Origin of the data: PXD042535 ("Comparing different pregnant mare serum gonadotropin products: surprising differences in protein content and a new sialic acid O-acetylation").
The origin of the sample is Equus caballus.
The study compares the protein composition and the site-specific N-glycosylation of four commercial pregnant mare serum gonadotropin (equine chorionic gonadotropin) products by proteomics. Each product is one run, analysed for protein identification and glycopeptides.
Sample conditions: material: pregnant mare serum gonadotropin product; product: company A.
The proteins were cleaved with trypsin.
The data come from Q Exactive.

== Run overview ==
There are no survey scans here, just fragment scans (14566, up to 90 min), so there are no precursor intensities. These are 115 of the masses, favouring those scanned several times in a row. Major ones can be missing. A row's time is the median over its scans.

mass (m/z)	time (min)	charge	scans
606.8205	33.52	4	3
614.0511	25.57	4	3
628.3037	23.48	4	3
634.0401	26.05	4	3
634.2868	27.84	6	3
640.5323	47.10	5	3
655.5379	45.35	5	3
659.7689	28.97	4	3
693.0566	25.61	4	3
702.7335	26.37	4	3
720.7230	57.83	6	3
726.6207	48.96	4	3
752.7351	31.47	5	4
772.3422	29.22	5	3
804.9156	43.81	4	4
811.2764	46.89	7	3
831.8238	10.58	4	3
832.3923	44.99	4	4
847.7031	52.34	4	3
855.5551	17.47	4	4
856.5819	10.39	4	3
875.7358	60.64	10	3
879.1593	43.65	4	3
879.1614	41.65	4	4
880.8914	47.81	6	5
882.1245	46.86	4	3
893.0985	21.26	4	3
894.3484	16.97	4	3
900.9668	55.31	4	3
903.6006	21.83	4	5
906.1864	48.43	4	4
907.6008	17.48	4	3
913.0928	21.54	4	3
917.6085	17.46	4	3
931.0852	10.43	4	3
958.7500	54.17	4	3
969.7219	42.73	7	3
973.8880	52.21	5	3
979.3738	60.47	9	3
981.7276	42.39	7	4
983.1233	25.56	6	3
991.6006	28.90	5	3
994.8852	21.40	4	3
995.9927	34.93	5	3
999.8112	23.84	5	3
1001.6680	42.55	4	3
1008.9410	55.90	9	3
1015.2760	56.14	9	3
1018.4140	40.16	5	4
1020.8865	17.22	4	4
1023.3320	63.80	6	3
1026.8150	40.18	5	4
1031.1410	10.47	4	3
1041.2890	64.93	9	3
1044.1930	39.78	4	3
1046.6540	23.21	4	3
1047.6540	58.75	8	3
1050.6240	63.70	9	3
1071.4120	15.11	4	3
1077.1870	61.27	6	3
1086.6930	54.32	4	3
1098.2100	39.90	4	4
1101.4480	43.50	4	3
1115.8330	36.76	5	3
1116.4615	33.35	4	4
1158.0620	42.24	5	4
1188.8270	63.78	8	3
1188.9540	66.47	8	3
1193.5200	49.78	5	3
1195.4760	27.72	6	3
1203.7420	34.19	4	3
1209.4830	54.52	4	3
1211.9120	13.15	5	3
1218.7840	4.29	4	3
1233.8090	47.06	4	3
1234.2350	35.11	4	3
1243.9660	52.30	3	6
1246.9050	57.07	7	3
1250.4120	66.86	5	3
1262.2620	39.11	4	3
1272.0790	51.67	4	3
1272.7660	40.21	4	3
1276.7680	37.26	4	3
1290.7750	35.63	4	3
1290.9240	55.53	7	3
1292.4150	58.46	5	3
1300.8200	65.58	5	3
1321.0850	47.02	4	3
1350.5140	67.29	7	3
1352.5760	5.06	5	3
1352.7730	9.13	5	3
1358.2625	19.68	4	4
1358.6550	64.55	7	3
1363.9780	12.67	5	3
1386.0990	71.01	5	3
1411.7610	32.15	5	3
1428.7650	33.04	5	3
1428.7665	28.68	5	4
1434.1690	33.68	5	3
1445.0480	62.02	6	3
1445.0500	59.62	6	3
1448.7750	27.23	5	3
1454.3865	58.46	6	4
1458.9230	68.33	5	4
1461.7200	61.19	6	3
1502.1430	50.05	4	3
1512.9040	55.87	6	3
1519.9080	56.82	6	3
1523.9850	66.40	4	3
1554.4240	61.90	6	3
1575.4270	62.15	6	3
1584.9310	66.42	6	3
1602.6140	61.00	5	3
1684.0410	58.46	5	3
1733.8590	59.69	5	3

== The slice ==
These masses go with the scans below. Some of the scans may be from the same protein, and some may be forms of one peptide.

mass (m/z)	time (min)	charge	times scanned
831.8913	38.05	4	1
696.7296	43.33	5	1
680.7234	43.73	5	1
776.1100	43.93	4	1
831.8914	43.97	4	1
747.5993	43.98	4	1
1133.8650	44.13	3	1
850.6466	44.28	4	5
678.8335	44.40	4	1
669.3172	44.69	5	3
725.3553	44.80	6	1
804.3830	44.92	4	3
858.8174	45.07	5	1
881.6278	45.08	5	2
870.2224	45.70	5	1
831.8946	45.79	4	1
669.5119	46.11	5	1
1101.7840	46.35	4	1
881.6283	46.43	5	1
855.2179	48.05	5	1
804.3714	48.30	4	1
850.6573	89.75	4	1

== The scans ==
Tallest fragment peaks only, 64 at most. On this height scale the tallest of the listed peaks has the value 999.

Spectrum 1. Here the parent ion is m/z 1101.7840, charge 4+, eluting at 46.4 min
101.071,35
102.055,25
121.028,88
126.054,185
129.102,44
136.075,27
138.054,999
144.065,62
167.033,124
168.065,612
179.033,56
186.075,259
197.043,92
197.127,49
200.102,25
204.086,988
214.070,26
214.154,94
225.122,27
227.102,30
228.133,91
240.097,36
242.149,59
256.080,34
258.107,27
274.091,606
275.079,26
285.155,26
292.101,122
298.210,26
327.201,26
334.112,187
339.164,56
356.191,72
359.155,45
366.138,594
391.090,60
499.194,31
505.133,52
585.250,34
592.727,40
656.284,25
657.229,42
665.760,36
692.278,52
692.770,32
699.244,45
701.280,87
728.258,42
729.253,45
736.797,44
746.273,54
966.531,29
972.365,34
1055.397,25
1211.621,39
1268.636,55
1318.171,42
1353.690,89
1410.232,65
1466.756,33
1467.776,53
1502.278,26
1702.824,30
Identified fragments: 214.154 is a2 | 1353.690 is y22++ | 356.191 is b3 | 1410.232 is y23++ | 242.149 is b2 | 339.164 is b3-NH3 | 1268.636 is y20++ | 746.273 is b6 | 729.253 is b6-NH3 | 129.102 is y1-H2O | 1318.171 is y21++ | 728.258 is b6-H2O | 101.071 is a1 | 972.365 is b8 | 1466.756 is y24++ | 499.194 is b4-NH3 | 966.531 is y8 | 136.075 is immonium Y | 225.122 is b2-NH3 | 1502.278 is y25++ | 102.055 is immonium E | 1055.397 is b9-H2O
Best hit: QLNC[Carbamidomethyl]DDPETEQAALLAVDYINSHIHQGYK[Glutaryl]HVLNQIDK
Estimated confidence: 0.30

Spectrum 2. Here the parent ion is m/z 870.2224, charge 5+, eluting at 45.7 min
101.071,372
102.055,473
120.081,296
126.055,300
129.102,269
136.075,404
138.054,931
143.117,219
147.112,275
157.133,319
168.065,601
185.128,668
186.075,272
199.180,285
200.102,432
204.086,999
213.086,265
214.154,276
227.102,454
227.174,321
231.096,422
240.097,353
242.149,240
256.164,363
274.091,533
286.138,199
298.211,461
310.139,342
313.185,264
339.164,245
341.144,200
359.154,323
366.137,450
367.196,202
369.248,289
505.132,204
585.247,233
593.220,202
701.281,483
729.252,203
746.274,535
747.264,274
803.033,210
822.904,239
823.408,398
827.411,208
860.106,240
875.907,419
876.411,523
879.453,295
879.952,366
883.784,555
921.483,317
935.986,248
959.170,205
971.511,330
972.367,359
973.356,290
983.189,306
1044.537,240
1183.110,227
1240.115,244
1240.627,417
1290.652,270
Identified fragments: 883.784 is y22+++ | 746.274 is b6 | 102.055 is immonium E | 298.211 is int(ALL) | 1240.627 is y20++ isotope | 136.075 is immonium Y | 101.071 is a1 | 256.164 is int(AAL) | 972.367 is b8 | 359.154 is int(TEQ) | 921.483 is y23+++ | 369.248 is int(AALL) | 214.154 is a2 | 147.112 is y1 | 129.102 is y1-H2O | 339.164 is b3-NH3 | 1240.115 is y20++ | 1044.537 is y17++ | 860.106 is y21+++ | 242.149 is b2 | 585.247 is int(PETEQ) | 959.170 is y24+++ | 505.132 is int(NC[Carbamidomethyl]DD) | 729.252 is b6-NH3 | 341.144 is int(TEQ-H2O) | 286.138 is int(AVD)
Best hit: QLNC[Carbamidomethyl]DDPETEQAALLAVDYINSHIHQGYKH[Carbamidomethyl]VLNQIDK
Estimated confidence: 0.10
Other possibilities: QLNC[Carbamidomethyl]DDPETEQAALLAVDYINSHIH[Carbamidomethyl]QGYKHVLNQIDK (0.10); QLNC[Carbamidomethyl]DDPETEQAALLAVDYINSH[Carbamidomethyl]IHQGYKHVLNQIDK (0.10)
These differ only in where the modification sits.

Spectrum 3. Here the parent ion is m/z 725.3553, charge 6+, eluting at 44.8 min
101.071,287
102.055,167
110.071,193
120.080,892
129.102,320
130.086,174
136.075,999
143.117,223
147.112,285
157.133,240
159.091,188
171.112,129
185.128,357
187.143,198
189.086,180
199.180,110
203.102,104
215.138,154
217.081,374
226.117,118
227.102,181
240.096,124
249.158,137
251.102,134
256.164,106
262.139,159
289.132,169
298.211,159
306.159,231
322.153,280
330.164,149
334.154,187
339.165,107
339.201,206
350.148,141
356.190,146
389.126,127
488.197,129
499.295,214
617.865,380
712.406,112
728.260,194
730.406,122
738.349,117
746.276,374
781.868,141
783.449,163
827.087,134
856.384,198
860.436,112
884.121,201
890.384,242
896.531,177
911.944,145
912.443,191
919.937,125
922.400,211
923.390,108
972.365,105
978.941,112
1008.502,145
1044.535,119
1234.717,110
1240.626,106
Identified fragments: 136.075 is immonium Y | 746.276 is b6 | 129.102 is y1-H2O | 101.071 is a1 | 147.112 is y1 | 728.260 is b6-H2O | 110.071 is immonium H | 130.086 is y1-NH3 | 102.055 is immonium E | 262.139 is y2 | 298.211 is int(ALL) | 356.190 is b3 | 827.087 is y20+++ | 488.197 is int(ETEQ) | 730.406 is y6 | 1044.535 is y17++ | 339.165 is b3-NH3 | 256.164 is int(AAL) | 972.365 is b8
Best hit: QLNC[Carbamidomethyl]DDPETEQAALLAVDYINSHIHQGYKH[Carbamidomethyl]VLNQIDK
Estimated confidence: 0.10
Other possibilities: QLNC[Carbamidomethyl]DDPETEQAALLAVDYINSH[Carbamidomethyl]IHQGYKHVLNQIDK (0.10); QLNC[Carbamidomethyl]DDPETEQAALLAVDYINSHIH[Carbamidomethyl]QGYKHVLNQIDK (0.10)
These differ only in where the modification sits.

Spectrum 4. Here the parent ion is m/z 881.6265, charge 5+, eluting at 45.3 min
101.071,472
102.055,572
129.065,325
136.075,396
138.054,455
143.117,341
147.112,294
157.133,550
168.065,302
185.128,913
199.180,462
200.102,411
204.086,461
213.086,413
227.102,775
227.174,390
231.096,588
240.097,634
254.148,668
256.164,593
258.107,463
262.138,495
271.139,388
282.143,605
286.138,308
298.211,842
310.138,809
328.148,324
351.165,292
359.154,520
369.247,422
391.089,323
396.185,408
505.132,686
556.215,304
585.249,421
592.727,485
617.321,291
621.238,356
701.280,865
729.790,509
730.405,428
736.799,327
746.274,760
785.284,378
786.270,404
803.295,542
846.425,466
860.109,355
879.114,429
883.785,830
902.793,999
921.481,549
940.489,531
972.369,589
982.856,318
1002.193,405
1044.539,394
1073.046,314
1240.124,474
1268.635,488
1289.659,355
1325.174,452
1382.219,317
Identified fragments: 902.793 is y22+++ | 298.211 is int(ALL) | 310.138 is int(PET-H2O) | 746.274 is b6 | 505.132 is int(NC[Carbamidomethyl]DD) | 256.164 is int(AAL) | 972.369 is b8 | 102.055 is immonium E | 940.489 is y23+++ | 359.154 is int(TEQ) | 262.138 is y2 | 1268.635 is y20++ | 101.071 is a1 | 879.114 is y21+++ | 730.405 is y6 | 369.247 is int(AALL) | 585.249 is int(PETEQ) | 136.075 is immonium Y | 271.139 is int(QAA) | 328.148 is int(PET) | 391.089 is int(C[Carbamidomethyl]DD) | 1073.046 is y17++ | 286.138 is int(AVD) | 147.112 is y1 | 617.321 is y5
Best hit: QLNC[Carbamidomethyl]DDPETEQAALLAVDYINSHIHQGYK[Glutaryl]HVLNQIDK
Estimated confidence: 0.30

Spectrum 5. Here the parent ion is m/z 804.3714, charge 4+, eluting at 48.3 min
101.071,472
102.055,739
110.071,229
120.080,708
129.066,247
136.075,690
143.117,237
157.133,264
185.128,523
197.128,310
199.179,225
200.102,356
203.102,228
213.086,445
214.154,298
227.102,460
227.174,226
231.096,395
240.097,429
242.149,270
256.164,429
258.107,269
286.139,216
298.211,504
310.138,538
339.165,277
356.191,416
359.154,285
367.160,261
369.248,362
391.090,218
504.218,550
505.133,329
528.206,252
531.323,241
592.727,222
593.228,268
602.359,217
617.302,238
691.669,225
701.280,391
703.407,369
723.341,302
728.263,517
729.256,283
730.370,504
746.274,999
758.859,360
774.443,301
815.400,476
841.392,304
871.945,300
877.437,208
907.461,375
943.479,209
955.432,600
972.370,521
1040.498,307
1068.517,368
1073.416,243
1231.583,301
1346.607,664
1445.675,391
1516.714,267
Identified fragments: 746.274 is b6 | 102.055 is immonium E | 136.075 is immonium Y | 1346.607 is y11 | 955.432 is y8 | 504.218 is y4 | 185.128 is int(AL) | 972.370 is b8 | 728.263 is b6-H2O | 298.211 is int(ALL) | 815.400 is y14++ | 101.071 is a1 | 227.102 is int(PE) | 213.086 is int(DP) | 240.097 is int(EQ-H2O) | 256.164 is int(AAL) | 356.191 is b3 | 231.096 is int(ET) | 1445.675 is y12 | 907.461 is y16++ | 1068.517 is y9 | 369.248 is int(AALL) | 758.859 is y13++ | 200.102 is int(QA) | 505.133 is int(NC[Carbamidomethyl]DD) | 841.392 is y7 | 723.341 is y12++ | 1231.583 is y10 | 871.945 is y15++ | 214.154 is a2 | 359.154 is int(TEQ) | 339.165 is b3-NH3 | 242.149 is b2 | 258.107 is int(EQ) | 1516.714 is y13 | 157.133 is int(AL-CO) | 367.160 is y3 | 1073.416 is b9 | 617.302 is y5 | 110.071 is immonium H | 203.102 is int(ET-CO) | 227.174 is int(LL) | 199.179 is int(LL-CO) | 391.090 is int(C[Carbamidomethyl]DD) | 286.139 is int(AVD)
Best hit: QLNC[Carbamidomethyl]DDPETEQAALLAVDYINSHIHQGY
Estimated confidence: 0.99

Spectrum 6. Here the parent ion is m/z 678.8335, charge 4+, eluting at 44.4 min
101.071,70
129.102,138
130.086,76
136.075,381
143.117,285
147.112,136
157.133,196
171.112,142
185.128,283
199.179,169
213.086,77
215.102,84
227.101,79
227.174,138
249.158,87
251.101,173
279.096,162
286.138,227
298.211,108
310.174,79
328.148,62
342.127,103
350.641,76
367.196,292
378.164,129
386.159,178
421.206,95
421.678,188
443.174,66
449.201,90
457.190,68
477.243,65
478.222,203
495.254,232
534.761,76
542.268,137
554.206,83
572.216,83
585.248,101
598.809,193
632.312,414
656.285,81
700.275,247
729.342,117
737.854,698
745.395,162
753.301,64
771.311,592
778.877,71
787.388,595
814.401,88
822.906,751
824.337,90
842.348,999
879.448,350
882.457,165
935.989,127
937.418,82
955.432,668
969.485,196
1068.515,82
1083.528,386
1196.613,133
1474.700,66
Identified fragments: 842.348 is b8 | 822.906 is y14++ | 737.854 is y12++ | 955.432 is b9 | 787.388 is y13++ | 771.311 is b7 | 632.312 is y5 | 1083.528 is y9 | 136.075 is immonium Y | 879.448 is y15++ | 367.196 is y3 | 143.117 is int(AV-CO) | 185.128 is int(AL) | 700.275 is b6 | 495.254 is y4 | 286.138 is int(AVD) | 478.222 is y4-NH3 | 969.485 is y8 | 157.133 is int(AL-CO) | 598.809 is y10++ | 251.101 is int(DY-CO) | 199.179 is int(LL-CO) | 882.457 is y7 | 745.395 is y6 | 279.096 is int(DY) | 171.112 is int(AV) | 129.102 is y1-H2O | 227.174 is int(LL) | 542.268 is y9++ | 147.112 is y1 | 1196.613 is y10 | 378.164 is int(VDY) | 935.989 is y16++ | 729.342 is y12-NH3++ | 298.211 is int(ALL) | 342.127 is b3 | 449.201 is int(AVDY) | 824.337 is b8-H2O | 215.102 is int(VD) | 554.206 is b5-H2O | 572.216 is b5 | 1068.515 is b10 | 937.418 is b9-H2O | 310.174 is y2 | 213.086 is b2 | 130.086 is y1-NH3 | 778.877 is y13-NH3++ | 101.071 is immonium Q | 1474.700 is y12 | 443.174 is b4 | 477.243 is y4-H2O | 753.301 is b7-H2O
Best hit: PDETEQAALLAVDYINSHIHQGYK
Estimated confidence: 0.55
Other possibilities: DPETEQAALLAVDYINSHIHQGYK (0.20)
The peaks leave doubt about the order of one residue pair.

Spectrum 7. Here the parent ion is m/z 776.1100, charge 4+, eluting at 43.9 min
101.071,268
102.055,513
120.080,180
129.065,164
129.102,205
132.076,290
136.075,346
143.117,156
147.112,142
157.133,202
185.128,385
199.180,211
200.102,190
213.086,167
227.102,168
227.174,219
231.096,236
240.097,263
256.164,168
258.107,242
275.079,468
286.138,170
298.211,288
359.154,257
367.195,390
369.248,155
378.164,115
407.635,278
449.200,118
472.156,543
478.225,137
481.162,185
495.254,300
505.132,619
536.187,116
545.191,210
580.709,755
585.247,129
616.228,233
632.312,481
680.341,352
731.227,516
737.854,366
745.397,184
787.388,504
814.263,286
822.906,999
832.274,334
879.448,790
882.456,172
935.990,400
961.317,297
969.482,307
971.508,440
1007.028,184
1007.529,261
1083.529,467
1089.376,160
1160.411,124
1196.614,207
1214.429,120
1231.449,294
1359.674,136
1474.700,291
Identified fragments: 822.906 is y14++ | 879.448 is y15++ | 505.132 is b4 | 731.227 is b6 | 102.055 is immonium E | 787.388 is y13++ | 632.312 is y5 | 275.079 is b2 | 1083.529 is y9 | 971.508 is y17++ | 935.990 is y16++ | 367.195 is y3 | 185.128 is int(AL) | 737.854 is y12++ | 680.341 is y11++ | 136.075 is immonium Y | 832.274 is b7 | 969.482 is y8 | 495.254 is y4 | 961.317 is b8 | 1231.449 is b11 | 1474.700 is y12 | 298.211 is int(ALL) | 814.263 is b7-H2O | 101.071 is immonium Q | 240.097 is int(EQ-H2O) | 1007.529 is y18++ isotope | 359.154 is int(TEQ) | 258.107 is int(EQ) | 231.096 is int(ET) | 227.174 is int(LL) | 199.180 is int(LL-CO) | 1196.614 is y10 | 129.102 is y1-H2O | 157.133 is int(AL-CO) | 200.102 is int(QA) | 745.397 is y6 | 1007.028 is y18++ | 882.456 is y7 | 286.138 is int(AVD) | 256.164 is int(AAL) | 227.102 is int(PE) | 213.086 is int(DP) | 1089.376 is b9 | 369.248 is int(AALL) | 147.112 is y1 | 478.225 is y4-NH3 | 1359.674 is y11 | 585.247 is int(PETEQ) | 1160.411 is b10 | 1214.429 is b11-NH3 | 449.200 is int(AVDY) | 378.164 is int(VDY)
Best hit: NC[Carbamidomethyl]DDPETEQAALLAVDYINSHIHQGYK
Estimated confidence: 0.99

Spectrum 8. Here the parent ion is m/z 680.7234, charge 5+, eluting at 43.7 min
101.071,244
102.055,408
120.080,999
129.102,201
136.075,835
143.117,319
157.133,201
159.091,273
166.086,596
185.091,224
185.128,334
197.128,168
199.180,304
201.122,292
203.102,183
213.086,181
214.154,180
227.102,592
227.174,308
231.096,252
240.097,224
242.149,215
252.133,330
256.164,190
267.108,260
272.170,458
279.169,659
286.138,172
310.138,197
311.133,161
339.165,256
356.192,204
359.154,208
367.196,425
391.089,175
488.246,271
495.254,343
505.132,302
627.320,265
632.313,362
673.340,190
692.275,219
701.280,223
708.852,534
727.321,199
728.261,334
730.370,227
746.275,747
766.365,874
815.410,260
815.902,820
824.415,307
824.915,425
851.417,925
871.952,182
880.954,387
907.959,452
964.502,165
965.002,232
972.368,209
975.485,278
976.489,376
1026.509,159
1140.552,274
Compared with scan 5, this peptide measures about 185.12 Da heavier. The peaks in common include that scan's b2, b3, b6 and b8. Moved by the same mass, divided by the ion's charge: scan 5's y7 to 1026.509 (y8 here), y8 to 1140.552 (y9 here), y12++ to 815.902 (y13++ here), y13++ to 851.417 (y14++ here), y14++ to 907.959 (y15++ here).
Identified fragments: 851.417 is y14++ | 766.365 is y12++ | 136.075 is immonium Y | 815.902 is y13++ | 746.275 is b6 | 227.102 is int(PE) | 708.852 is y11++ | 907.959 is y15++ | 367.196 is y3 | 102.055 is immonium E | 632.313 is y5 | 495.254 is y4 | 185.128 is int(AL) | 728.261 is b6-H2O | 227.174 is int(LL) | 199.180 is int(LL-CO) | 505.132 is int(NC[Carbamidomethyl]DD) | 1140.552 is y9 | 627.320 is y10++ | 339.165 is b3-NH3 | 231.096 is int(ET) | 101.071 is a1 | 965.002 is y16++ isotope | 185.091 is int(DP-CO) | 242.149 is b2 | 972.368 is b8 | 359.154 is int(TEQ) | 356.192 is b3 | 157.133 is int(AL-CO) | 129.102 is y1-H2O | 256.164 is int(AAL) | 203.102 is int(ET-CO) | 213.086 is int(DP) | 214.154 is a2 | 391.089 is int(C[Carbamidomethyl]DD) | 286.138 is int(AVD) | 964.502 is y16++ | 1026.509 is y8
Best hit: QLNC[Carbamidomethyl]DDPETEQAALLAVDYINSH[Carbamidomethyl]IHQGYK
Estimated confidence: 0.70

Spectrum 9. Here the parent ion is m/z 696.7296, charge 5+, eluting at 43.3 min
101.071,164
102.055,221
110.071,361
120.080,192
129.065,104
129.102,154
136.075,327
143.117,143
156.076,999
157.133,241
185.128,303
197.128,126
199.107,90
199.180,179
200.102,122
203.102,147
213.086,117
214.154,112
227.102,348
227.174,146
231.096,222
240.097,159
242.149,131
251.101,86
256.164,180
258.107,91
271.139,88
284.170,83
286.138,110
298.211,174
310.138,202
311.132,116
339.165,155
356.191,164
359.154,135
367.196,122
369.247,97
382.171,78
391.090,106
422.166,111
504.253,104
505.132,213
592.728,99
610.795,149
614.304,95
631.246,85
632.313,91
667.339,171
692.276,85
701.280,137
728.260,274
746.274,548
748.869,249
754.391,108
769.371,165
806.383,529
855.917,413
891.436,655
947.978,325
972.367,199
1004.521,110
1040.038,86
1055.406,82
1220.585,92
Relative to scan 5, this peptide measures about 265.16 Da heavier. Shared peaks include that scan's b2, b3, b6 and b8. Moved by the same mass, divided by the ion's charge: scan 5's y3 to 632.313 (y5 here), y4 to 769.371 (y6 here), y8 to 1220.585 (y10 here), y12++ to 855.917 (y14++ here), y13++ to 891.436 (y15++ here).
Identified fragments: 156.076 is y1 | 891.436 is y15++ | 746.274 is b6 | 806.383 is y13++ | 855.917 is y14++ | 110.071 is immonium H | 227.102 is int(PE) | 136.075 is immonium Y | 947.978 is y16++ | 185.128 is int(AL) | 728.260 is b6-H2O | 748.869 is y12++ | 157.133 is int(AL-CO) | 231.096 is int(ET) | 102.055 is immonium E | 505.132 is int(NC[Carbamidomethyl]DD) | 972.367 is b8 | 256.164 is int(AAL) | 199.180 is int(LL-CO) | 298.211 is int(ALL) | 667.339 is y11++ | 769.371 is y6 | 101.071 is a1 | 356.191 is b3 | 240.097 is int(EQ-H2O) | 339.165 is b3-NH3 | 610.795 is y10++ | 203.102 is int(ET-CO) | 227.174 is int(LL) | 359.154 is int(TEQ) | 242.149 is b2 | 200.102 is int(QA) | 213.086 is int(DP) | 214.154 is a2 | 1004.521 is y17++ | 286.138 is int(AVD) | 391.090 is int(C[Carbamidomethyl]DD) | 504.253 is y4 | 369.247 is int(AALL) | 1220.585 is y10 | 258.107 is int(EQ) | 632.313 is y5 | 199.107 is int(PE-CO) | 271.139 is int(QAA) | 1040.038 is y18++ | 631.246 is b5 | 284.170 is y2 | 1055.406 is b9-H2O
Best hit: QLNC[Carbamidomethyl]DDPETEQAALLAVDYINSHIHQGYKH
Estimated confidence: 0.99

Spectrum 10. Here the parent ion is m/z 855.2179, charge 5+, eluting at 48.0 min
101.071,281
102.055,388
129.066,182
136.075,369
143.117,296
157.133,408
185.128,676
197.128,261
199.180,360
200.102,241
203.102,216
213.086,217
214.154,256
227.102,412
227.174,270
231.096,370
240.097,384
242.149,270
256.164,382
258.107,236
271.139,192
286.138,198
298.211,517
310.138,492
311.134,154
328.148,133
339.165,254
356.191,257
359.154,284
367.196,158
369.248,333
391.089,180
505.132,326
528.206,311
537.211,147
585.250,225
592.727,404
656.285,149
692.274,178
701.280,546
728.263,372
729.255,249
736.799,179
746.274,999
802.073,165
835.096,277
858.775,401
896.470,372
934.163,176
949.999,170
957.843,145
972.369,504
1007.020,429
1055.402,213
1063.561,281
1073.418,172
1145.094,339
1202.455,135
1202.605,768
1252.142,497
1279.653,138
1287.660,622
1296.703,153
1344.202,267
Identified fragments: no assignments
Best hit: no confident match

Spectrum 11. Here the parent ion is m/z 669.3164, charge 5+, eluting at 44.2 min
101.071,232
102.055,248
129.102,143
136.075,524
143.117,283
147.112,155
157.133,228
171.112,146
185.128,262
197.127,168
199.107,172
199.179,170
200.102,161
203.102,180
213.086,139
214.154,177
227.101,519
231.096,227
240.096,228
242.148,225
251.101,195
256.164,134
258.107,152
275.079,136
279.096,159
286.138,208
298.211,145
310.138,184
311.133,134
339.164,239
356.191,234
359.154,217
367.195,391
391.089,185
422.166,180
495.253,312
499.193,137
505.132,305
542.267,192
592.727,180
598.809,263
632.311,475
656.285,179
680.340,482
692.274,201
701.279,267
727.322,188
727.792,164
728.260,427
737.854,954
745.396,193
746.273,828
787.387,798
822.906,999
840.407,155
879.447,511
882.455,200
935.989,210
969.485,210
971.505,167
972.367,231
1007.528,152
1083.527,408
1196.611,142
Against scan 5, the neutral mass is about 128.09 Da heavier. Recurring here: scan 5's b2, b3, b6 and b8. Moved by the same mass: that scan's y3 to 495.253 (y4 here), y4 to 632.311 (y5 here), y5 to 745.396 (y6 here), y7 to 969.485 (y8 here), y8 to 1083.527 (y9 here).
Identified fragments: 822.906 is y14++ | 737.854 is y12++ | 746.273 is b6 | 787.387 is y13++ | 136.075 is immonium Y | 227.101 is int(PE) | 879.447 is y15++ | 680.340 is y11++ | 632.311 is y5 | 728.260 is b6-H2O | 1083.527 is y9 | 367.195 is y3 | 495.253 is y4 | 505.132 is int(NC[Carbamidomethyl]DD) | 143.117 is int(AV-CO) | 598.809 is y10++ | 185.128 is int(AL) | 102.055 is immonium E | 339.164 is b3-NH3 | 356.191 is b3 | 101.071 is a1 | 972.367 is b8 | 157.133 is int(AL-CO) | 240.096 is int(EQ-H2O) | 231.096 is int(ET) | 242.148 is b2 | 359.154 is int(TEQ) | 969.485 is y8 | 935.989 is y16++ | 286.138 is int(AVD) | 882.455 is y7 | 251.101 is int(DY-CO) | 745.396 is y6 | 542.267 is y9++ | 391.089 is int(C[Carbamidomethyl]DD) | 203.102 is int(ET-CO) | 656.285 is int(PETEQA) | 214.154 is a2 | 199.107 is int(PE-CO) | 971.505 is y17++ | 200.102 is int(QA) | 279.096 is int(DY) | 147.112 is y1 | 258.107 is int(EQ) | 171.112 is int(AV) | 298.211 is int(ALL) | 129.102 is y1-H2O | 1196.611 is y10 | 213.086 is int(DP) | 499.193 is b4-NH3 | 275.079 is int(NC[Carbamidomethyl]) | 256.164 is int(AAL)
Best hit: QLNC[Carbamidomethyl]DDPETEQAALLAVDYINSHIHQGYK
Estimated confidence: 0.99

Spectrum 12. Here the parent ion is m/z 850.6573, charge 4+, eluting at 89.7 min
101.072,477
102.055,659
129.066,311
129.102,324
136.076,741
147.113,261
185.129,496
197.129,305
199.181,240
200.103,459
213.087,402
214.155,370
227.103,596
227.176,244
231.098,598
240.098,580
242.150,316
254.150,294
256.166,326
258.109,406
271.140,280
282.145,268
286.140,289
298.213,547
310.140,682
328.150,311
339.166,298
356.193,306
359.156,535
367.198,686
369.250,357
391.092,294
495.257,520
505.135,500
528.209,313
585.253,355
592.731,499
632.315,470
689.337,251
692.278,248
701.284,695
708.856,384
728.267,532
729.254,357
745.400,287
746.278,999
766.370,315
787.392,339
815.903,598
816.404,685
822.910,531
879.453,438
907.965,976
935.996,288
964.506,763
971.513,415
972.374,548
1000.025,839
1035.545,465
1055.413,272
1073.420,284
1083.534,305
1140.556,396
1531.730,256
Identified fragments: 746.278 is b6 | 907.965 is y15++ | 1000.025 is y17++ | 964.506 is y16++ | 136.076 is immonium Y | 367.198 is y3 | 816.404 is y13++ isotope | 310.140 is int(PET-H2O) | 102.055 is immonium E | 231.098 is int(ET) | 815.903 is y13++ | 227.103 is int(PE) | 240.098 is int(EQ-H2O) | 972.374 is b8 | 298.213 is int(ALL) | 359.156 is int(TEQ) | 728.267 is b6-H2O | 495.257 is y4 | 505.135 is int(NC[Carbamidomethyl]DD) | 185.129 is int(AL) | 101.072 is a1 | 632.315 is y5 | 1035.545 is y18++ | 200.103 is int(QA) | 258.109 is int(EQ) | 213.087 is int(DP) | 1140.556 is y9 | 708.856 is y11++ | 214.155 is a2 | 369.250 is int(AALL) | 729.254 is b6-NH3 | 585.253 is int(PETEQ) | 256.166 is int(AAL) | 129.102 is y1-H2O | 242.150 is b2 | 766.370 is y12++ | 328.150 is int(PET) | 356.193 is b3 | 339.166 is b3-NH3 | 391.092 is int(C[Carbamidomethyl]DD) | 286.140 is int(AVD) | 745.400 is y6 | 1073.420 is b9 | 271.140 is int(QAA) | 1055.413 is b9-H2O | 147.113 is y1 | 1531.730 is y12 | 227.176 is int(LL) | 199.181 is int(LL-CO)
Best hit: QLNC[Carbamidomethyl]DDPETEQAALLAVDYINSH[Carbamidomethyl]IHQGYK
Estimated confidence: 0.35

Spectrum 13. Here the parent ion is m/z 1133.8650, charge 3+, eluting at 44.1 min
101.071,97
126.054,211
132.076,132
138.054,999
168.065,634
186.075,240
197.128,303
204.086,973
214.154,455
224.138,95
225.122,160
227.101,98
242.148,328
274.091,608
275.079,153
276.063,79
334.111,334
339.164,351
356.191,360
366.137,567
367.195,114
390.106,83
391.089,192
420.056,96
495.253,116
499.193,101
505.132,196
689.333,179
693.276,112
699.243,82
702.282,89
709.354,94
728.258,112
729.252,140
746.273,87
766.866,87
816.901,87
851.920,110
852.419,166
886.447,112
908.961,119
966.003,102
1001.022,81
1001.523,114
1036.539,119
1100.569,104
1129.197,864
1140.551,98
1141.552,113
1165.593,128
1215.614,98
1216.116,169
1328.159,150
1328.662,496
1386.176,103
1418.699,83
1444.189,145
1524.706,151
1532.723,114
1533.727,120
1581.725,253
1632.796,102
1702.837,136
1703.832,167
Identified fragments: 214.154 is a2 | 356.191 is b3 | 339.164 is b3-NH3 | 242.148 is b2 | 505.132 is int(NC[Carbamidomethyl]DD) | 391.089 is int(C[Carbamidomethyl]DD) | 689.333 is y5 | 225.122 is b2-NH3 | 729.252 is b6-NH3 | 495.253 is y4 | 367.195 is y3 | 1141.552 is y9 isotope | 728.258 is b6-H2O | 499.193 is b4-NH3 | 1140.551 is y9 | 101.071 is a1 | 224.138 is b2-H2O | 746.273 is b6 | 390.106 is int(NC[Carbamidomethyl]D)
Best hit: QLNC[Carbamidomethyl]DDPETEQAALLAVDYINSHIH[Carbamidomethyl]QGYK
Estimated confidence: 0.40

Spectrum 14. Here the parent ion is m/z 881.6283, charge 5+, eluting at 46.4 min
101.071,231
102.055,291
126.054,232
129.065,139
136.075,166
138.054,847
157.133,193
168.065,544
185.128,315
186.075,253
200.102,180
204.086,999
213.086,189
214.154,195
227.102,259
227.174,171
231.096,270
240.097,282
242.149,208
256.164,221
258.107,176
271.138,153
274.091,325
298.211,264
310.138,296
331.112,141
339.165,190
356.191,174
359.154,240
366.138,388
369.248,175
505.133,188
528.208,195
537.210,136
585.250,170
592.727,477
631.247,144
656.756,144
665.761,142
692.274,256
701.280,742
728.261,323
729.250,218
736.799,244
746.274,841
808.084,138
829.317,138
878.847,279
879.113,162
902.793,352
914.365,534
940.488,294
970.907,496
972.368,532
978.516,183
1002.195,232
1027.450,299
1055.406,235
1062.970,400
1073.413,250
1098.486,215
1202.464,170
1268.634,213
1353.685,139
Identified fragments: 746.274 is b6 | 972.368 is b8 | 902.793 is y22+++ | 728.261 is b6-H2O | 940.488 is y23+++ | 102.055 is immonium E | 298.211 is int(ALL) | 1073.413 is b9 | 359.154 is int(TEQ) | 1055.406 is b9-H2O | 101.071 is a1 | 256.164 is int(AAL) | 729.250 is b6-NH3 | 1268.634 is y20++ | 242.149 is b2 | 214.154 is a2 | 339.165 is b3-NH3 | 505.133 is int(NC[Carbamidomethyl]DD) | 369.248 is int(AALL) | 356.191 is b3 | 585.250 is int(PETEQ) | 1202.464 is b10 | 136.075 is immonium Y | 879.113 is y21+++ | 271.138 is int(QAA) | 631.247 is b5 | 1353.685 is y22++
Best hit: QLNC[Carbamidomethyl]DDPETEQAALLAVDYINSHIHQGYKHVLNQIDK[Glutaryl]
Estimated confidence: 0.30
Other possibilities: QLNC[Carbamidomethyl]DDPETEQAALLAVDYINSHIHQGYK[Glutaryl]HVLNQIDK (0.05)
These differ only in where the modification sits.

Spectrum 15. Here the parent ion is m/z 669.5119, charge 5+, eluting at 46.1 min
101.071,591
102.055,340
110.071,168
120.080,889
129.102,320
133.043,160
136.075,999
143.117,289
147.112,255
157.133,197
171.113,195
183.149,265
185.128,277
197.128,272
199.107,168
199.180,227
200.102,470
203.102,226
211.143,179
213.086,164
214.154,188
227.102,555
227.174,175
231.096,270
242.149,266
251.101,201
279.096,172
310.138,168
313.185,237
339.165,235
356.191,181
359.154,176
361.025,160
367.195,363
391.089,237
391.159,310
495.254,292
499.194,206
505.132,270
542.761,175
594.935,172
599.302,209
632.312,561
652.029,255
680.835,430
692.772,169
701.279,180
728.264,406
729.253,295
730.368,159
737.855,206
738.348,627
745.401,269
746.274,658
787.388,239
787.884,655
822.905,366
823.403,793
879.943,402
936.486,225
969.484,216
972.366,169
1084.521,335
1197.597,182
Against scan 11, this peptide measures about 0.98 Da heavier. Recurring here: scan 11's b6, b8, y1, y3, y4, y5, y6 and y8. Shifted by that mass, divided by the ion's charge: that scan's y9 to 1084.521, y9++ to 542.761, y10 to 1197.597, y10++ to 599.302, y11++ to 680.835.
Identified fragments: 136.075 is immonium Y | 823.403 is y14++ | 746.274 is b6 | 787.884 is y13++ | 738.348 is y12++ | 101.071 is a1 | 632.312 is y5 | 227.102 is int(PE) | 200.102 is int(QA) | 680.835 is y11++ | 728.264 is b6-H2O | 879.943 is y15++ | 367.195 is y3 | 102.055 is immonium E | 1084.521 is y9 | 129.102 is y1-H2O | 729.253 is b6-NH3 | 495.254 is y4 | 143.117 is int(AV-CO) | 185.128 is int(AL) | 231.096 is int(ET) | 505.132 is int(NC[Carbamidomethyl]DD) | 745.401 is y6 | 242.149 is b2 | 147.112 is y1 | 391.089 is int(C[Carbamidomethyl]DD) | 339.165 is b3-NH3 | 199.180 is int(LL-CO) | 203.102 is int(ET-CO) | 936.486 is y16++ | 969.484 is y8 | 599.302 is y10++ | 499.194 is b4-NH3 | 251.101 is int(DY-CO) | 157.133 is int(AL-CO) | 171.113 is int(AV) | 214.154 is a2 | 1197.597 is y10 | 356.191 is b3 | 359.154 is int(TEQ) | 227.174 is int(LL) | 542.761 is y9++ | 279.096 is int(DY) | 972.366 is b8 | 110.071 is immonium H | 199.107 is int(PE-CO) | 213.086 is int(DP) | 133.043 is immonium C(cam)
Best hit: QLNC[Carbamidomethyl]DDPETEQAALLAVDYIN[Deamidated]SHIHQGYK
Estimated confidence: 0.99

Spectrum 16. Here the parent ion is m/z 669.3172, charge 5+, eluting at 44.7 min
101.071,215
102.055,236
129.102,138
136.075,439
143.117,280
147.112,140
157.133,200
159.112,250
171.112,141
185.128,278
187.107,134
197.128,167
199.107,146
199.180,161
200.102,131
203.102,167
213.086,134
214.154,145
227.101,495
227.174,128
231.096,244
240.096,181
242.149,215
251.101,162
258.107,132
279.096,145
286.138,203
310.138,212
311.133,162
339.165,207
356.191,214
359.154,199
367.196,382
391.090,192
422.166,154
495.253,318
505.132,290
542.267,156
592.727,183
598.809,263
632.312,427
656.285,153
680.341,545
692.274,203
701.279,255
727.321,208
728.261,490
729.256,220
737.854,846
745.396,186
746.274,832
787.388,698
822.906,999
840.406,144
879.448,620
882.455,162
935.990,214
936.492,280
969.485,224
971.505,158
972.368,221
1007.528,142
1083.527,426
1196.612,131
The same precursor as scan 11. Shared peaks include that scan's y10++, y11++, y12++, y13++, y14++, y15++, y16++ and y17++.
Identified fragments: 822.906 is y14++ | 737.854 is y12++ | 746.274 is b6 | 787.388 is y13++ | 879.448 is y15++ | 680.341 is y11++ | 227.101 is int(PE) | 728.261 is b6-H2O | 136.075 is immonium Y | 632.312 is y5 | 1083.527 is y9 | 367.196 is y3 | 495.253 is y4 | 505.132 is int(NC[Carbamidomethyl]DD) | 143.117 is int(AV-CO) | 936.492 is y16++ isotope | 185.128 is int(AL) | 598.809 is y10++ | 231.096 is int(ET) | 102.055 is immonium E | 969.485 is y8 | 972.368 is b8 | 101.071 is a1 | 242.149 is b2 | 356.191 is b3 | 935.990 is y16++ | 339.165 is b3-NH3 | 286.138 is int(AVD) | 157.133 is int(AL-CO) | 359.154 is int(TEQ) | 391.090 is int(C[Carbamidomethyl]DD) | 745.396 is y6 | 240.096 is int(EQ-H2O) | 203.102 is int(ET-CO) | 882.455 is y7 | 251.101 is int(DY-CO) | 199.180 is int(LL-CO) | 971.505 is y17++ | 542.267 is y9++ | 656.285 is int(PETEQA) | 199.107 is int(PE-CO) | 214.154 is a2 | 279.096 is int(DY) | 171.112 is int(AV) | 147.112 is y1 | 129.102 is y1-H2O | 213.086 is int(DP) | 258.107 is int(EQ) | 1196.612 is y10 | 200.102 is int(QA) | 227.174 is int(LL)
Best hit: QLNC[Carbamidomethyl]DDPETEQAALLAVDYINSHIHQGYK
Estimated confidence: 0.99

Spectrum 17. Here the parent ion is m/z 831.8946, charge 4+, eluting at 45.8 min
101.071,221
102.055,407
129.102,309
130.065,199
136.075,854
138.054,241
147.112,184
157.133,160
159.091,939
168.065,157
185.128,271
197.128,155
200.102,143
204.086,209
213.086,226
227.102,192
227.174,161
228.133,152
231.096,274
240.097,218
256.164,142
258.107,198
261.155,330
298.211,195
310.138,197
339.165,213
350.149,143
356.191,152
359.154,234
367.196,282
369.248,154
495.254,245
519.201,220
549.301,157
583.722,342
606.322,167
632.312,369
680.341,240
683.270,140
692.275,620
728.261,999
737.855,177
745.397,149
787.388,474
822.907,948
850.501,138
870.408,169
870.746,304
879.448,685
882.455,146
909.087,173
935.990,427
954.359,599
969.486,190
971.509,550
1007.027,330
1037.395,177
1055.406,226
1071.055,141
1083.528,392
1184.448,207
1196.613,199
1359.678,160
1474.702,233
Identified fragments: 728.261 is b6 | 822.907 is y14++ | 136.075 is immonium Y | 879.448 is y15++ | 954.359 is b8 | 971.509 is y17++ | 787.388 is y13++ | 935.990 is y16++ | 102.055 is immonium E | 1083.528 is y9 | 632.312 is y5 | 1007.027 is y18++ | 129.102 is y1-H2O | 367.196 is y3 | 231.096 is int(ET) | 185.128 is int(AL) | 495.254 is y4 | 680.341 is y11++ | 359.154 is int(TEQ) | 1474.702 is y12 | 213.086 is int(DP) | 1055.406 is b9 | 101.071 is a1 | 240.097 is int(EQ-H2O) | 339.165 is b3-NH3 | 1184.448 is b10 | 1196.613 is y10 | 258.107 is int(EQ) | 298.211 is int(ALL) | 227.102 is int(PE) | 969.486 is y8 | 147.112 is y1 | 1037.395 is b9-H2O | 737.855 is y12++ | 227.174 is int(LL) | 1359.678 is y11 | 157.133 is int(AL-CO) | 369.248 is int(AALL) | 228.133 is int(LN) | 356.191 is b3 | 745.397 is y6 | 882.455 is y7 | 200.102 is int(QA) | 256.164 is int(AAL) | 1071.055 is y19++
Best hit: QLNC[Carbamidomethyl]D[Dehydrated]DPETEQAALLAVDYINSHIHQGYK
Estimated confidence: 0.35
Other possibilities: QLNC[Carbamidomethyl]DD[Dehydrated]PETEQAALLAVDYINSHIHQGYK (0.35); QLNC[Carbamidomethyl]DDPE[Dehydrated]TEQAALLAVDYINSHIHQGYK (0.10); QLNC[Carbamidomethyl]DDPETE[Dehydrated]QAALLAVDYINSHIHQGYK (0.05)
These differ only in where the modification sits.

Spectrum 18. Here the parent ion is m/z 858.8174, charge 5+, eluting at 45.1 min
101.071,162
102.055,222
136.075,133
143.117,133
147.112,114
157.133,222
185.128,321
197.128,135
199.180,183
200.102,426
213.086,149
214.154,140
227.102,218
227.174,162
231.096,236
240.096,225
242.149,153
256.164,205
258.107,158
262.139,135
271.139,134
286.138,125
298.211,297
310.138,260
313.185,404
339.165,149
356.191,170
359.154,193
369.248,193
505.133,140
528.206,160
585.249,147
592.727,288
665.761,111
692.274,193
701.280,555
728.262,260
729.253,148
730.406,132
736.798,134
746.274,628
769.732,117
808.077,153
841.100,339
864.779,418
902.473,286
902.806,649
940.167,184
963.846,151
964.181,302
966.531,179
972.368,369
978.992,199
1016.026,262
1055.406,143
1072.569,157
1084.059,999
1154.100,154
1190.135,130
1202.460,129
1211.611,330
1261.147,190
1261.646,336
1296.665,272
Relative to scan 9, the neutral mass is about 810.44 Da heavier. Recurring here: scan 9's b2, b3, b6 and b8. Shifted by that mass, divided by the ion's charge: scan 9's y1 to 966.531 (y8 here), y10++ to 1016.026 (y17++ here), y11++ to 1072.569 (y18++ here), y12++ to 1154.100 (y19++ here), y13++ to 1211.611 (y20++ here).
Identified fragments: 902.806 is y23+++ isotope | 746.274 is b6 | 200.102 is int(QA) | 864.779 is y22+++ | 972.368 is b8 | 841.100 is y21+++ | 1261.646 is y21++ isotope | 1211.611 is y20++ | 185.128 is int(AL) | 964.181 is y25+++ isotope | 298.211 is int(ALL) | 902.473 is y23+++ | 1296.665 is y22++ | 1016.026 is y17++ | 728.262 is b6-H2O | 231.096 is int(ET) | 240.096 is int(EQ-H2O) | 102.055 is immonium E | 157.133 is int(AL-CO) | 227.102 is int(PE) | 256.164 is int(AAL) | 369.248 is int(AALL) | 359.154 is int(TEQ) | 1261.147 is y21++ | 940.167 is y24+++ | 199.180 is int(LL-CO) | 966.531 is y8 | 356.191 is b3 | 227.174 is int(LL) | 101.071 is a1 | 258.107 is int(EQ) | 1072.569 is y18++ | 1154.100 is y19++ | 242.149 is b2 | 808.077 is y20+++ | 963.846 is y25+++ | 213.086 is int(DP) | 339.165 is b3-NH3 | 729.253 is b6-NH3 | 585.249 is int(PETEQ) | 1055.406 is b9-H2O | 214.154 is a2 | 505.133 is int(NC[Carbamidomethyl]DD) | 262.139 is y2 | 271.139 is int(QAA) | 136.075 is immonium Y | 730.406 is y6 | 1202.460 is b10 | 286.138 is int(AVD) | 769.732 is y19+++ | 147.112 is y1
Best hit: QLNC[Carbamidomethyl]DDPETEQAALLAVDYINSHIHQGYKHVLNQIDK
Estimated confidence: 0.99

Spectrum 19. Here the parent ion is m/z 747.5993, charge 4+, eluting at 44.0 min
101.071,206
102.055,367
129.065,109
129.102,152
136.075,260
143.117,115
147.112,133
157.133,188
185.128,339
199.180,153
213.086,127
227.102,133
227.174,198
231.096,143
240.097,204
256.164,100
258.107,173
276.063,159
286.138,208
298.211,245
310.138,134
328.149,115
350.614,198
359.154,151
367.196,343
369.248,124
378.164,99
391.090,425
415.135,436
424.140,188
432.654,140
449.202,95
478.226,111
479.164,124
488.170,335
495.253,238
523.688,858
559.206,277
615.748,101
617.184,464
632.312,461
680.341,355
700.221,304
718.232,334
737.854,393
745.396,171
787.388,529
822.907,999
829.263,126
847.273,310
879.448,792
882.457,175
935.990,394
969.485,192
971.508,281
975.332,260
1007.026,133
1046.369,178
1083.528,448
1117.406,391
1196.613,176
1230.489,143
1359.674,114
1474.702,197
Against scan 7, this peptide measures about 114.04 Da lighter. Shared peaks include scan 7's y12, y12++, y13++, y14++, y15++, y16++, y17++ and y18++. Shifted by that mass: scan 7's b4 to 391.090 (b3 here), b6 to 617.184 (b5 here), b7 to 718.232 (b6 here), b8 to 847.273 (b7 here), b9 to 975.332 (b8 here).
Identified fragments: 822.907 is y14++ | 879.448 is y15++ | 787.388 is y13++ | 617.184 is b5 | 632.312 is y5 | 1083.528 is y9 | 391.090 is b3 | 935.990 is y16++ | 737.854 is y12++ | 1117.406 is b10 | 102.055 is immonium E | 680.341 is y11++ | 367.196 is y3 | 185.128 is int(AL) | 718.232 is b6 | 847.273 is b7 | 700.221 is b6-H2O | 971.508 is y17++ | 975.332 is b8 | 136.075 is immonium Y | 298.211 is int(ALL) | 495.253 is y4 | 286.138 is int(AVD) | 101.071 is immonium Q | 240.097 is int(EQ-H2O) | 227.174 is int(LL) | 1474.702 is y12 | 969.485 is y8 | 157.133 is int(AL-CO) | 1046.369 is b9 | 1196.613 is y10 | 882.457 is y7 | 258.107 is int(EQ) | 745.396 is y6 | 276.063 is b2 | 199.180 is int(LL-CO) | 129.102 is y1-H2O | 359.154 is int(TEQ) | 231.096 is int(ET) | 1230.489 is b11 | 310.138 is int(PET-H2O) | 227.102 is int(PE) | 147.112 is y1 | 1007.026 is y18++ | 213.086 is int(DP) | 829.263 is b7-H2O | 369.248 is int(AALL) | 328.149 is int(PET) | 1359.674 is y11 | 478.226 is y4-NH3 | 256.164 is int(AAL) | 378.164 is int(VDY) | 449.202 is int(AVDY)
Best hit: C[Carbamidomethyl]DDPETEQAALLAVDYINSHIHQGYK
Estimated confidence: 0.99

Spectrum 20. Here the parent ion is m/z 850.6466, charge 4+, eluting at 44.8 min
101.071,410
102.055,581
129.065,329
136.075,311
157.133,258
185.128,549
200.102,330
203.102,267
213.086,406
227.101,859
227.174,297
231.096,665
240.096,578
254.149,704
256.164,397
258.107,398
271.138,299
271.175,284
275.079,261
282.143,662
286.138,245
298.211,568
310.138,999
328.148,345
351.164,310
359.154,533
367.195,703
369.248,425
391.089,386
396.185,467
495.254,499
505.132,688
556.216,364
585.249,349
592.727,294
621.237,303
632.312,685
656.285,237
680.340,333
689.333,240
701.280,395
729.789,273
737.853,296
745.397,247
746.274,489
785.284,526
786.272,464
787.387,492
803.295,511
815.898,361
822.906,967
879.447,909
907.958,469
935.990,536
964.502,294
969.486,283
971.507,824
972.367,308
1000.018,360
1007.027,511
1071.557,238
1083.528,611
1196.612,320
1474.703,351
Identified fragments: 310.138 is int(PET-H2O) | 822.906 is y14++ | 879.447 is y15++ | 227.101 is int(PE) | 971.507 is y17++ | 367.195 is y3 | 505.132 is int(NC[Carbamidomethyl]DD) | 632.312 is y5 | 231.096 is int(ET) | 282.143 is b2-NH3 | 1083.528 is y9 | 102.055 is immonium E | 240.096 is int(EQ-H2O) | 298.211 is int(ALL) | 185.128 is int(AL) | 935.990 is y16++ | 359.154 is int(TEQ) | 785.284 is b6-H2O | 1007.027 is y18++ | 803.295 is b6 | 495.254 is y4 | 787.387 is y13++ | 396.185 is b3-NH3 | 786.272 is b6-NH3 | 369.248 is int(AALL) | 101.071 is immonium Q | 213.086 is int(DP) | 258.107 is int(EQ) | 256.164 is int(AAL) | 391.089 is int(C[Carbamidomethyl]DD) | 556.216 is b4-NH3 | 1474.703 is y12 | 585.249 is int(PETEQ) | 328.148 is int(PET) | 680.340 is y11++ | 200.102 is int(QA) | 1196.612 is y10 | 136.075 is immonium Y | 271.138 is int(QAA) | 227.174 is int(LL) | 737.853 is y12++ | 271.175 is a2 | 969.486 is y8 | 203.102 is int(ET-CO) | 275.079 is int(NC[Carbamidomethyl]) | 157.133 is int(AL-CO) | 745.397 is y6 | 286.138 is int(AVD) | 656.285 is int(PETEQA)
Best hit: [Carbamidomethyl]-QLNC[Carbamidomethyl]DDPETEQAALLAVDYINSHIHQGYK
Estimated confidence: 0.30

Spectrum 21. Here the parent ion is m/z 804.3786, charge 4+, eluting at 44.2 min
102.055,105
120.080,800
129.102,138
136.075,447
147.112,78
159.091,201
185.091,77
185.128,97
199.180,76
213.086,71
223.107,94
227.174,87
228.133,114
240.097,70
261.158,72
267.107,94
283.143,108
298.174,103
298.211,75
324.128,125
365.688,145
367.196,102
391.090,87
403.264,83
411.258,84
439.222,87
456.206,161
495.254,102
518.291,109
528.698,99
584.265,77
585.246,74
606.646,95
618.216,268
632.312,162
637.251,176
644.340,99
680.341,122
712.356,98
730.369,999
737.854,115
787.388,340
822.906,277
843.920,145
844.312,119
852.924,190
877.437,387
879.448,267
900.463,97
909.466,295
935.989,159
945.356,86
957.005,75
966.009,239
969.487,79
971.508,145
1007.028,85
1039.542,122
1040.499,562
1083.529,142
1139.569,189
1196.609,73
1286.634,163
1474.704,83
Compared with scan 7, this peptide measures about 113.07 Da heavier. Recurring here: scan 7's y12, y12++, y13++, y14++, y15++, y16++, y17++ and y18++. Shifted by that mass: scan 7's b4 to 618.216 (b5 here), b6 to 844.312 (b7 here), b7 to 945.356 (b8 here).
Identified fragments: 136.075 is immonium Y | 787.388 is y13++ | 822.906 is y14++ | 618.216 is b5 | 879.448 is y15++ | 632.312 is y5 | 935.989 is y16++ | 971.508 is y17++ | 1083.529 is y9 | 129.102 is y1-H2O | 680.341 is y11++ | 844.312 is b7 | 737.854 is y12++ | 228.133 is b2 | 102.055 is immonium E | 367.196 is y3 | 495.254 is y4 | 391.090 is int(C[Carbamidomethyl]DD) | 945.356 is b8 | 1007.028 is y18++ | 1474.704 is y12 | 969.487 is y8 | 147.112 is y1 | 298.211 is int(ALL) | 585.246 is int(PETEQ) | 1196.609 is y10
Best hit: LNC[Carbamidomethyl]DDPETEQAALLAVDYINSHIHQGYK
Estimated confidence: 0.99

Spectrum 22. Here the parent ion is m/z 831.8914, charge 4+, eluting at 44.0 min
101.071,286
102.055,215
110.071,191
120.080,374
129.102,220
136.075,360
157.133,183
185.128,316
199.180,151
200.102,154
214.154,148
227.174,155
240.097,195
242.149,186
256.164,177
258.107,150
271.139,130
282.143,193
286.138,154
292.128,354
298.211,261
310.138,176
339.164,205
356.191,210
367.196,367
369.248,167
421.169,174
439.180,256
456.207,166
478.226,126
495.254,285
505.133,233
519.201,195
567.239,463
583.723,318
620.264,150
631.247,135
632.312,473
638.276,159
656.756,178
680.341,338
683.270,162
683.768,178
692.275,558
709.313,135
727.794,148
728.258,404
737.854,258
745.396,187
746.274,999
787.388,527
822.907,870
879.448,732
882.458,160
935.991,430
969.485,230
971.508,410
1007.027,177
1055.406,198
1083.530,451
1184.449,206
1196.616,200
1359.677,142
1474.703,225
Identified fragments: 746.274 is b6 | 822.907 is y14++ | 879.448 is y15++ | 787.388 is y13++ | 632.312 is y5 | 567.239 is int(PETE[Dehydrated]Q) | 1083.530 is y9 | 935.991 is y16++ | 971.508 is y17++ | 728.258 is b6-H2O | 367.196 is y3 | 136.075 is immonium Y | 680.341 is y11++ | 185.128 is int(AL) | 101.071 is a1 | 495.254 is y4 | 298.211 is int(ALL) | 737.854 is y12++ | 439.180 is int(PETE[Dehydrated]) | 505.133 is int(NC[Carbamidomethyl]DD) | 969.485 is y8 | 1474.703 is y12 | 129.102 is y1-H2O | 102.055 is immonium E | 356.191 is b3 | 1184.449 is b10 | 339.164 is b3-NH3 | 1196.616 is y10 | 1055.406 is b9-H2O | 240.097 is int(E[Dehydrated]Q) | 110.071 is immonium H | 745.396 is y6 | 242.149 is b2 | 157.133 is int(AL-CO) | 1007.027 is y18++ | 256.164 is int(AAL) | 369.248 is int(AALL) | 882.458 is y7 | 638.276 is int(PETE[Dehydrated]QA) | 227.174 is int(LL) | 286.138 is int(AVD) | 200.102 is int(QA) | 199.180 is int(LL-CO) | 214.154 is a2 | 1359.677 is y11 | 631.247 is b5 | 271.139 is int(QAA) | 478.226 is y4-NH3
Best hit: QLNC[Carbamidomethyl]DDPETE[Dehydrated]QAALLAVDYINSHIHQGYK
Estimated confidence: 0.40
Other possibilities: QLNC[Carbamidomethyl]DDPE[Dehydrated]TEQAALLAVDYINSHIHQGYK (0.30); QLNC[Carbamidomethyl]DDPET[Dehydrated]EQAALLAVDYINSHIHQGYK (0.10); QLNC[Carbamidomethyl]DD[Dehydrated]PETEQAALLAVDYINSHIHQGYK (0.05)
These differ only in where the modification sits.

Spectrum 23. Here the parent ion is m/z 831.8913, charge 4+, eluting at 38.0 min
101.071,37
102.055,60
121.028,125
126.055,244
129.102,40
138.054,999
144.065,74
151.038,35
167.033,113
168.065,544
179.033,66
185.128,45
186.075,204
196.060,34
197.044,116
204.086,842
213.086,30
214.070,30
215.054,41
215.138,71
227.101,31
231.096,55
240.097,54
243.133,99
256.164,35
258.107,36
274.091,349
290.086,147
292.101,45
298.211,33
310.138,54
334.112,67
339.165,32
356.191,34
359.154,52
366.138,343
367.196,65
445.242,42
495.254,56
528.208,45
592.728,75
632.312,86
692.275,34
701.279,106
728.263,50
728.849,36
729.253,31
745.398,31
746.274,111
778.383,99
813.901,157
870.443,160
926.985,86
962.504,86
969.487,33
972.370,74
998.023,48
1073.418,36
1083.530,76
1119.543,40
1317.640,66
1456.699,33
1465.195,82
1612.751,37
Relative to scan 11, this peptide measures about 18.01 Da lighter. The peaks in common include that scan's b6, b8, y3, y4, y5, y6, y8 and y9. Moved by the same mass, divided by the ion's charge: scan 11's y12++ to 728.849, y13++ to 778.383, y14++ to 813.901, y15++ to 870.443, y16++ to 926.985.
Identified fragments: 870.443 is y15++ | 813.901 is y14++ | 746.274 is b6 | 778.383 is y13++ | 632.312 is y5 | 926.985 is y16++ | 962.504 is y17++ | 1083.530 is y9 | 972.370 is b8 | 367.196 is y3 | 102.055 is immonium E | 495.254 is y4 | 359.154 is int(TEQ) | 728.263 is b6-H2O | 998.023 is y18++ | 129.102 is y1-H2O | 101.071 is a1 | 728.849 is y12++ | 1073.418 is b9 | 256.164 is int(AAL) | 356.191 is b3 | 298.211 is int(ALL) | 969.487 is y8 | 1456.699 is y12 | 339.165 is b3-NH3 | 729.253 is b6-NH3 | 745.398 is y6
Best hit: QLNC[Carbamidomethyl]DDPETEQAALLAVD[Dehydrated]YINSHIHQGYK
Estimated confidence: 0.85

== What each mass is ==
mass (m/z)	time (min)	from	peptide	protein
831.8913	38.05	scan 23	QLNC[Carbamidomethyl]DDPETEQAALLAVD[Dehydrated]YINSHIHQGYK	AHSG
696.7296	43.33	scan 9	QLNC[Carbamidomethyl]DDPETEQAALLAVDYINSHIHQGYKH	AHSG
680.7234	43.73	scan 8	QLNC[Carbamidomethyl]DDPETEQAALLAVDYINSH[Carbamidomethyl]IHQGYK (uncertain)	AHSG, if the peptide is right
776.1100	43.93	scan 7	NC[Carbamidomethyl]DDPETEQAALLAVDYINSHIHQGYK	AHSG
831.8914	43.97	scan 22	QLNC[Carbamidomethyl]DDPETE[Dehydrated]QAALLAVDYINSHIHQGYK (site uncertain)	AHSG
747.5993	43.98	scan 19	C[Carbamidomethyl]DDPETEQAALLAVDYINSHIHQGYK	AHSG
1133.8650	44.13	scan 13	QLNC[Carbamidomethyl]DDPETEQAALLAVDYINSHIH[Carbamidomethyl]QGYK (only a guess)	AHSG, if the peptide is right
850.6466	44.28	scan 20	[Carbamidomethyl]-QLNC[Carbamidomethyl]DDPETEQAALLAVDYINSHIHQGYK (only a guess)	AHSG, if the peptide is right
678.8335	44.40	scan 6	PDETEQAALLAVDYINSHIHQGYK (uncertain)	-
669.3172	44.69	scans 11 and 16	QLNC[Carbamidomethyl]DDPETEQAALLAVDYINSHIHQGYK	AHSG
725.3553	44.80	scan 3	QLNC[Carbamidomethyl]DDPETEQAALLAVDYINSHIHQGYKH[Carbamidomethyl]VLNQIDK (only a guess)	AHSG, if the peptide is right
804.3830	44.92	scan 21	LNC[Carbamidomethyl]DDPETEQAALLAVDYINSHIHQGYK	AHSG
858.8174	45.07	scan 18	QLNC[Carbamidomethyl]DDPETEQAALLAVDYINSHIHQGYKHVLNQIDK	AHSG
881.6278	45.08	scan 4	QLNC[Carbamidomethyl]DDPETEQAALLAVDYINSHIHQGYK[Glutaryl]HVLNQIDK (only a guess)	AHSG, if the peptide is right
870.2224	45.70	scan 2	QLNC[Carbamidomethyl]DDPETEQAALLAVDYINSHIHQGYKH[Carbamidomethyl]VLNQIDK (only a guess)	AHSG, if the peptide is right
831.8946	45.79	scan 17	QLNC[Carbamidomethyl]D[Dehydrated]DPETEQAALLAVDYINSHIHQGYK (site uncertain)	AHSG
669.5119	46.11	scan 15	QLNC[Carbamidomethyl]DDPETEQAALLAVDYIN[Deamidated]SHIHQGYK	AHSG
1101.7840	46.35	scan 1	QLNC[Carbamidomethyl]DDPETEQAALLAVDYINSHIHQGYK[Glutaryl]HVLNQIDK (only a guess)	AHSG, if the peptide is right
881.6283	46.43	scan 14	QLNC[Carbamidomethyl]DDPETEQAALLAVDYINSHIHQGYKHVLNQIDK[Glutaryl] (only a guess)	AHSG, if the peptide is right
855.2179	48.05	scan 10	unlabelled	-
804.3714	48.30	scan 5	QLNC[Carbamidomethyl]DDPETEQAALLAVDYINSHIHQGY	AHSG
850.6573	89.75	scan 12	QLNC[Carbamidomethyl]DDPETEQAALLAVDYINSH[Carbamidomethyl]IHQGYK (only a guess)	AHSG, if the peptide is right

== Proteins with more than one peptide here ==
- Scans 5, 7, 9, 11, 15, 16, 17, 18, 19, 21, 22 and 23: 7 peptides of Alpha-2-HS-glycoprotein (AHSG, A0A5F5Q0V8). These scans cover residues 29-65 of its 363 residues. Scans 1, 2, 3, 4, 8, 12, 13, 14 and 20 may belong here too.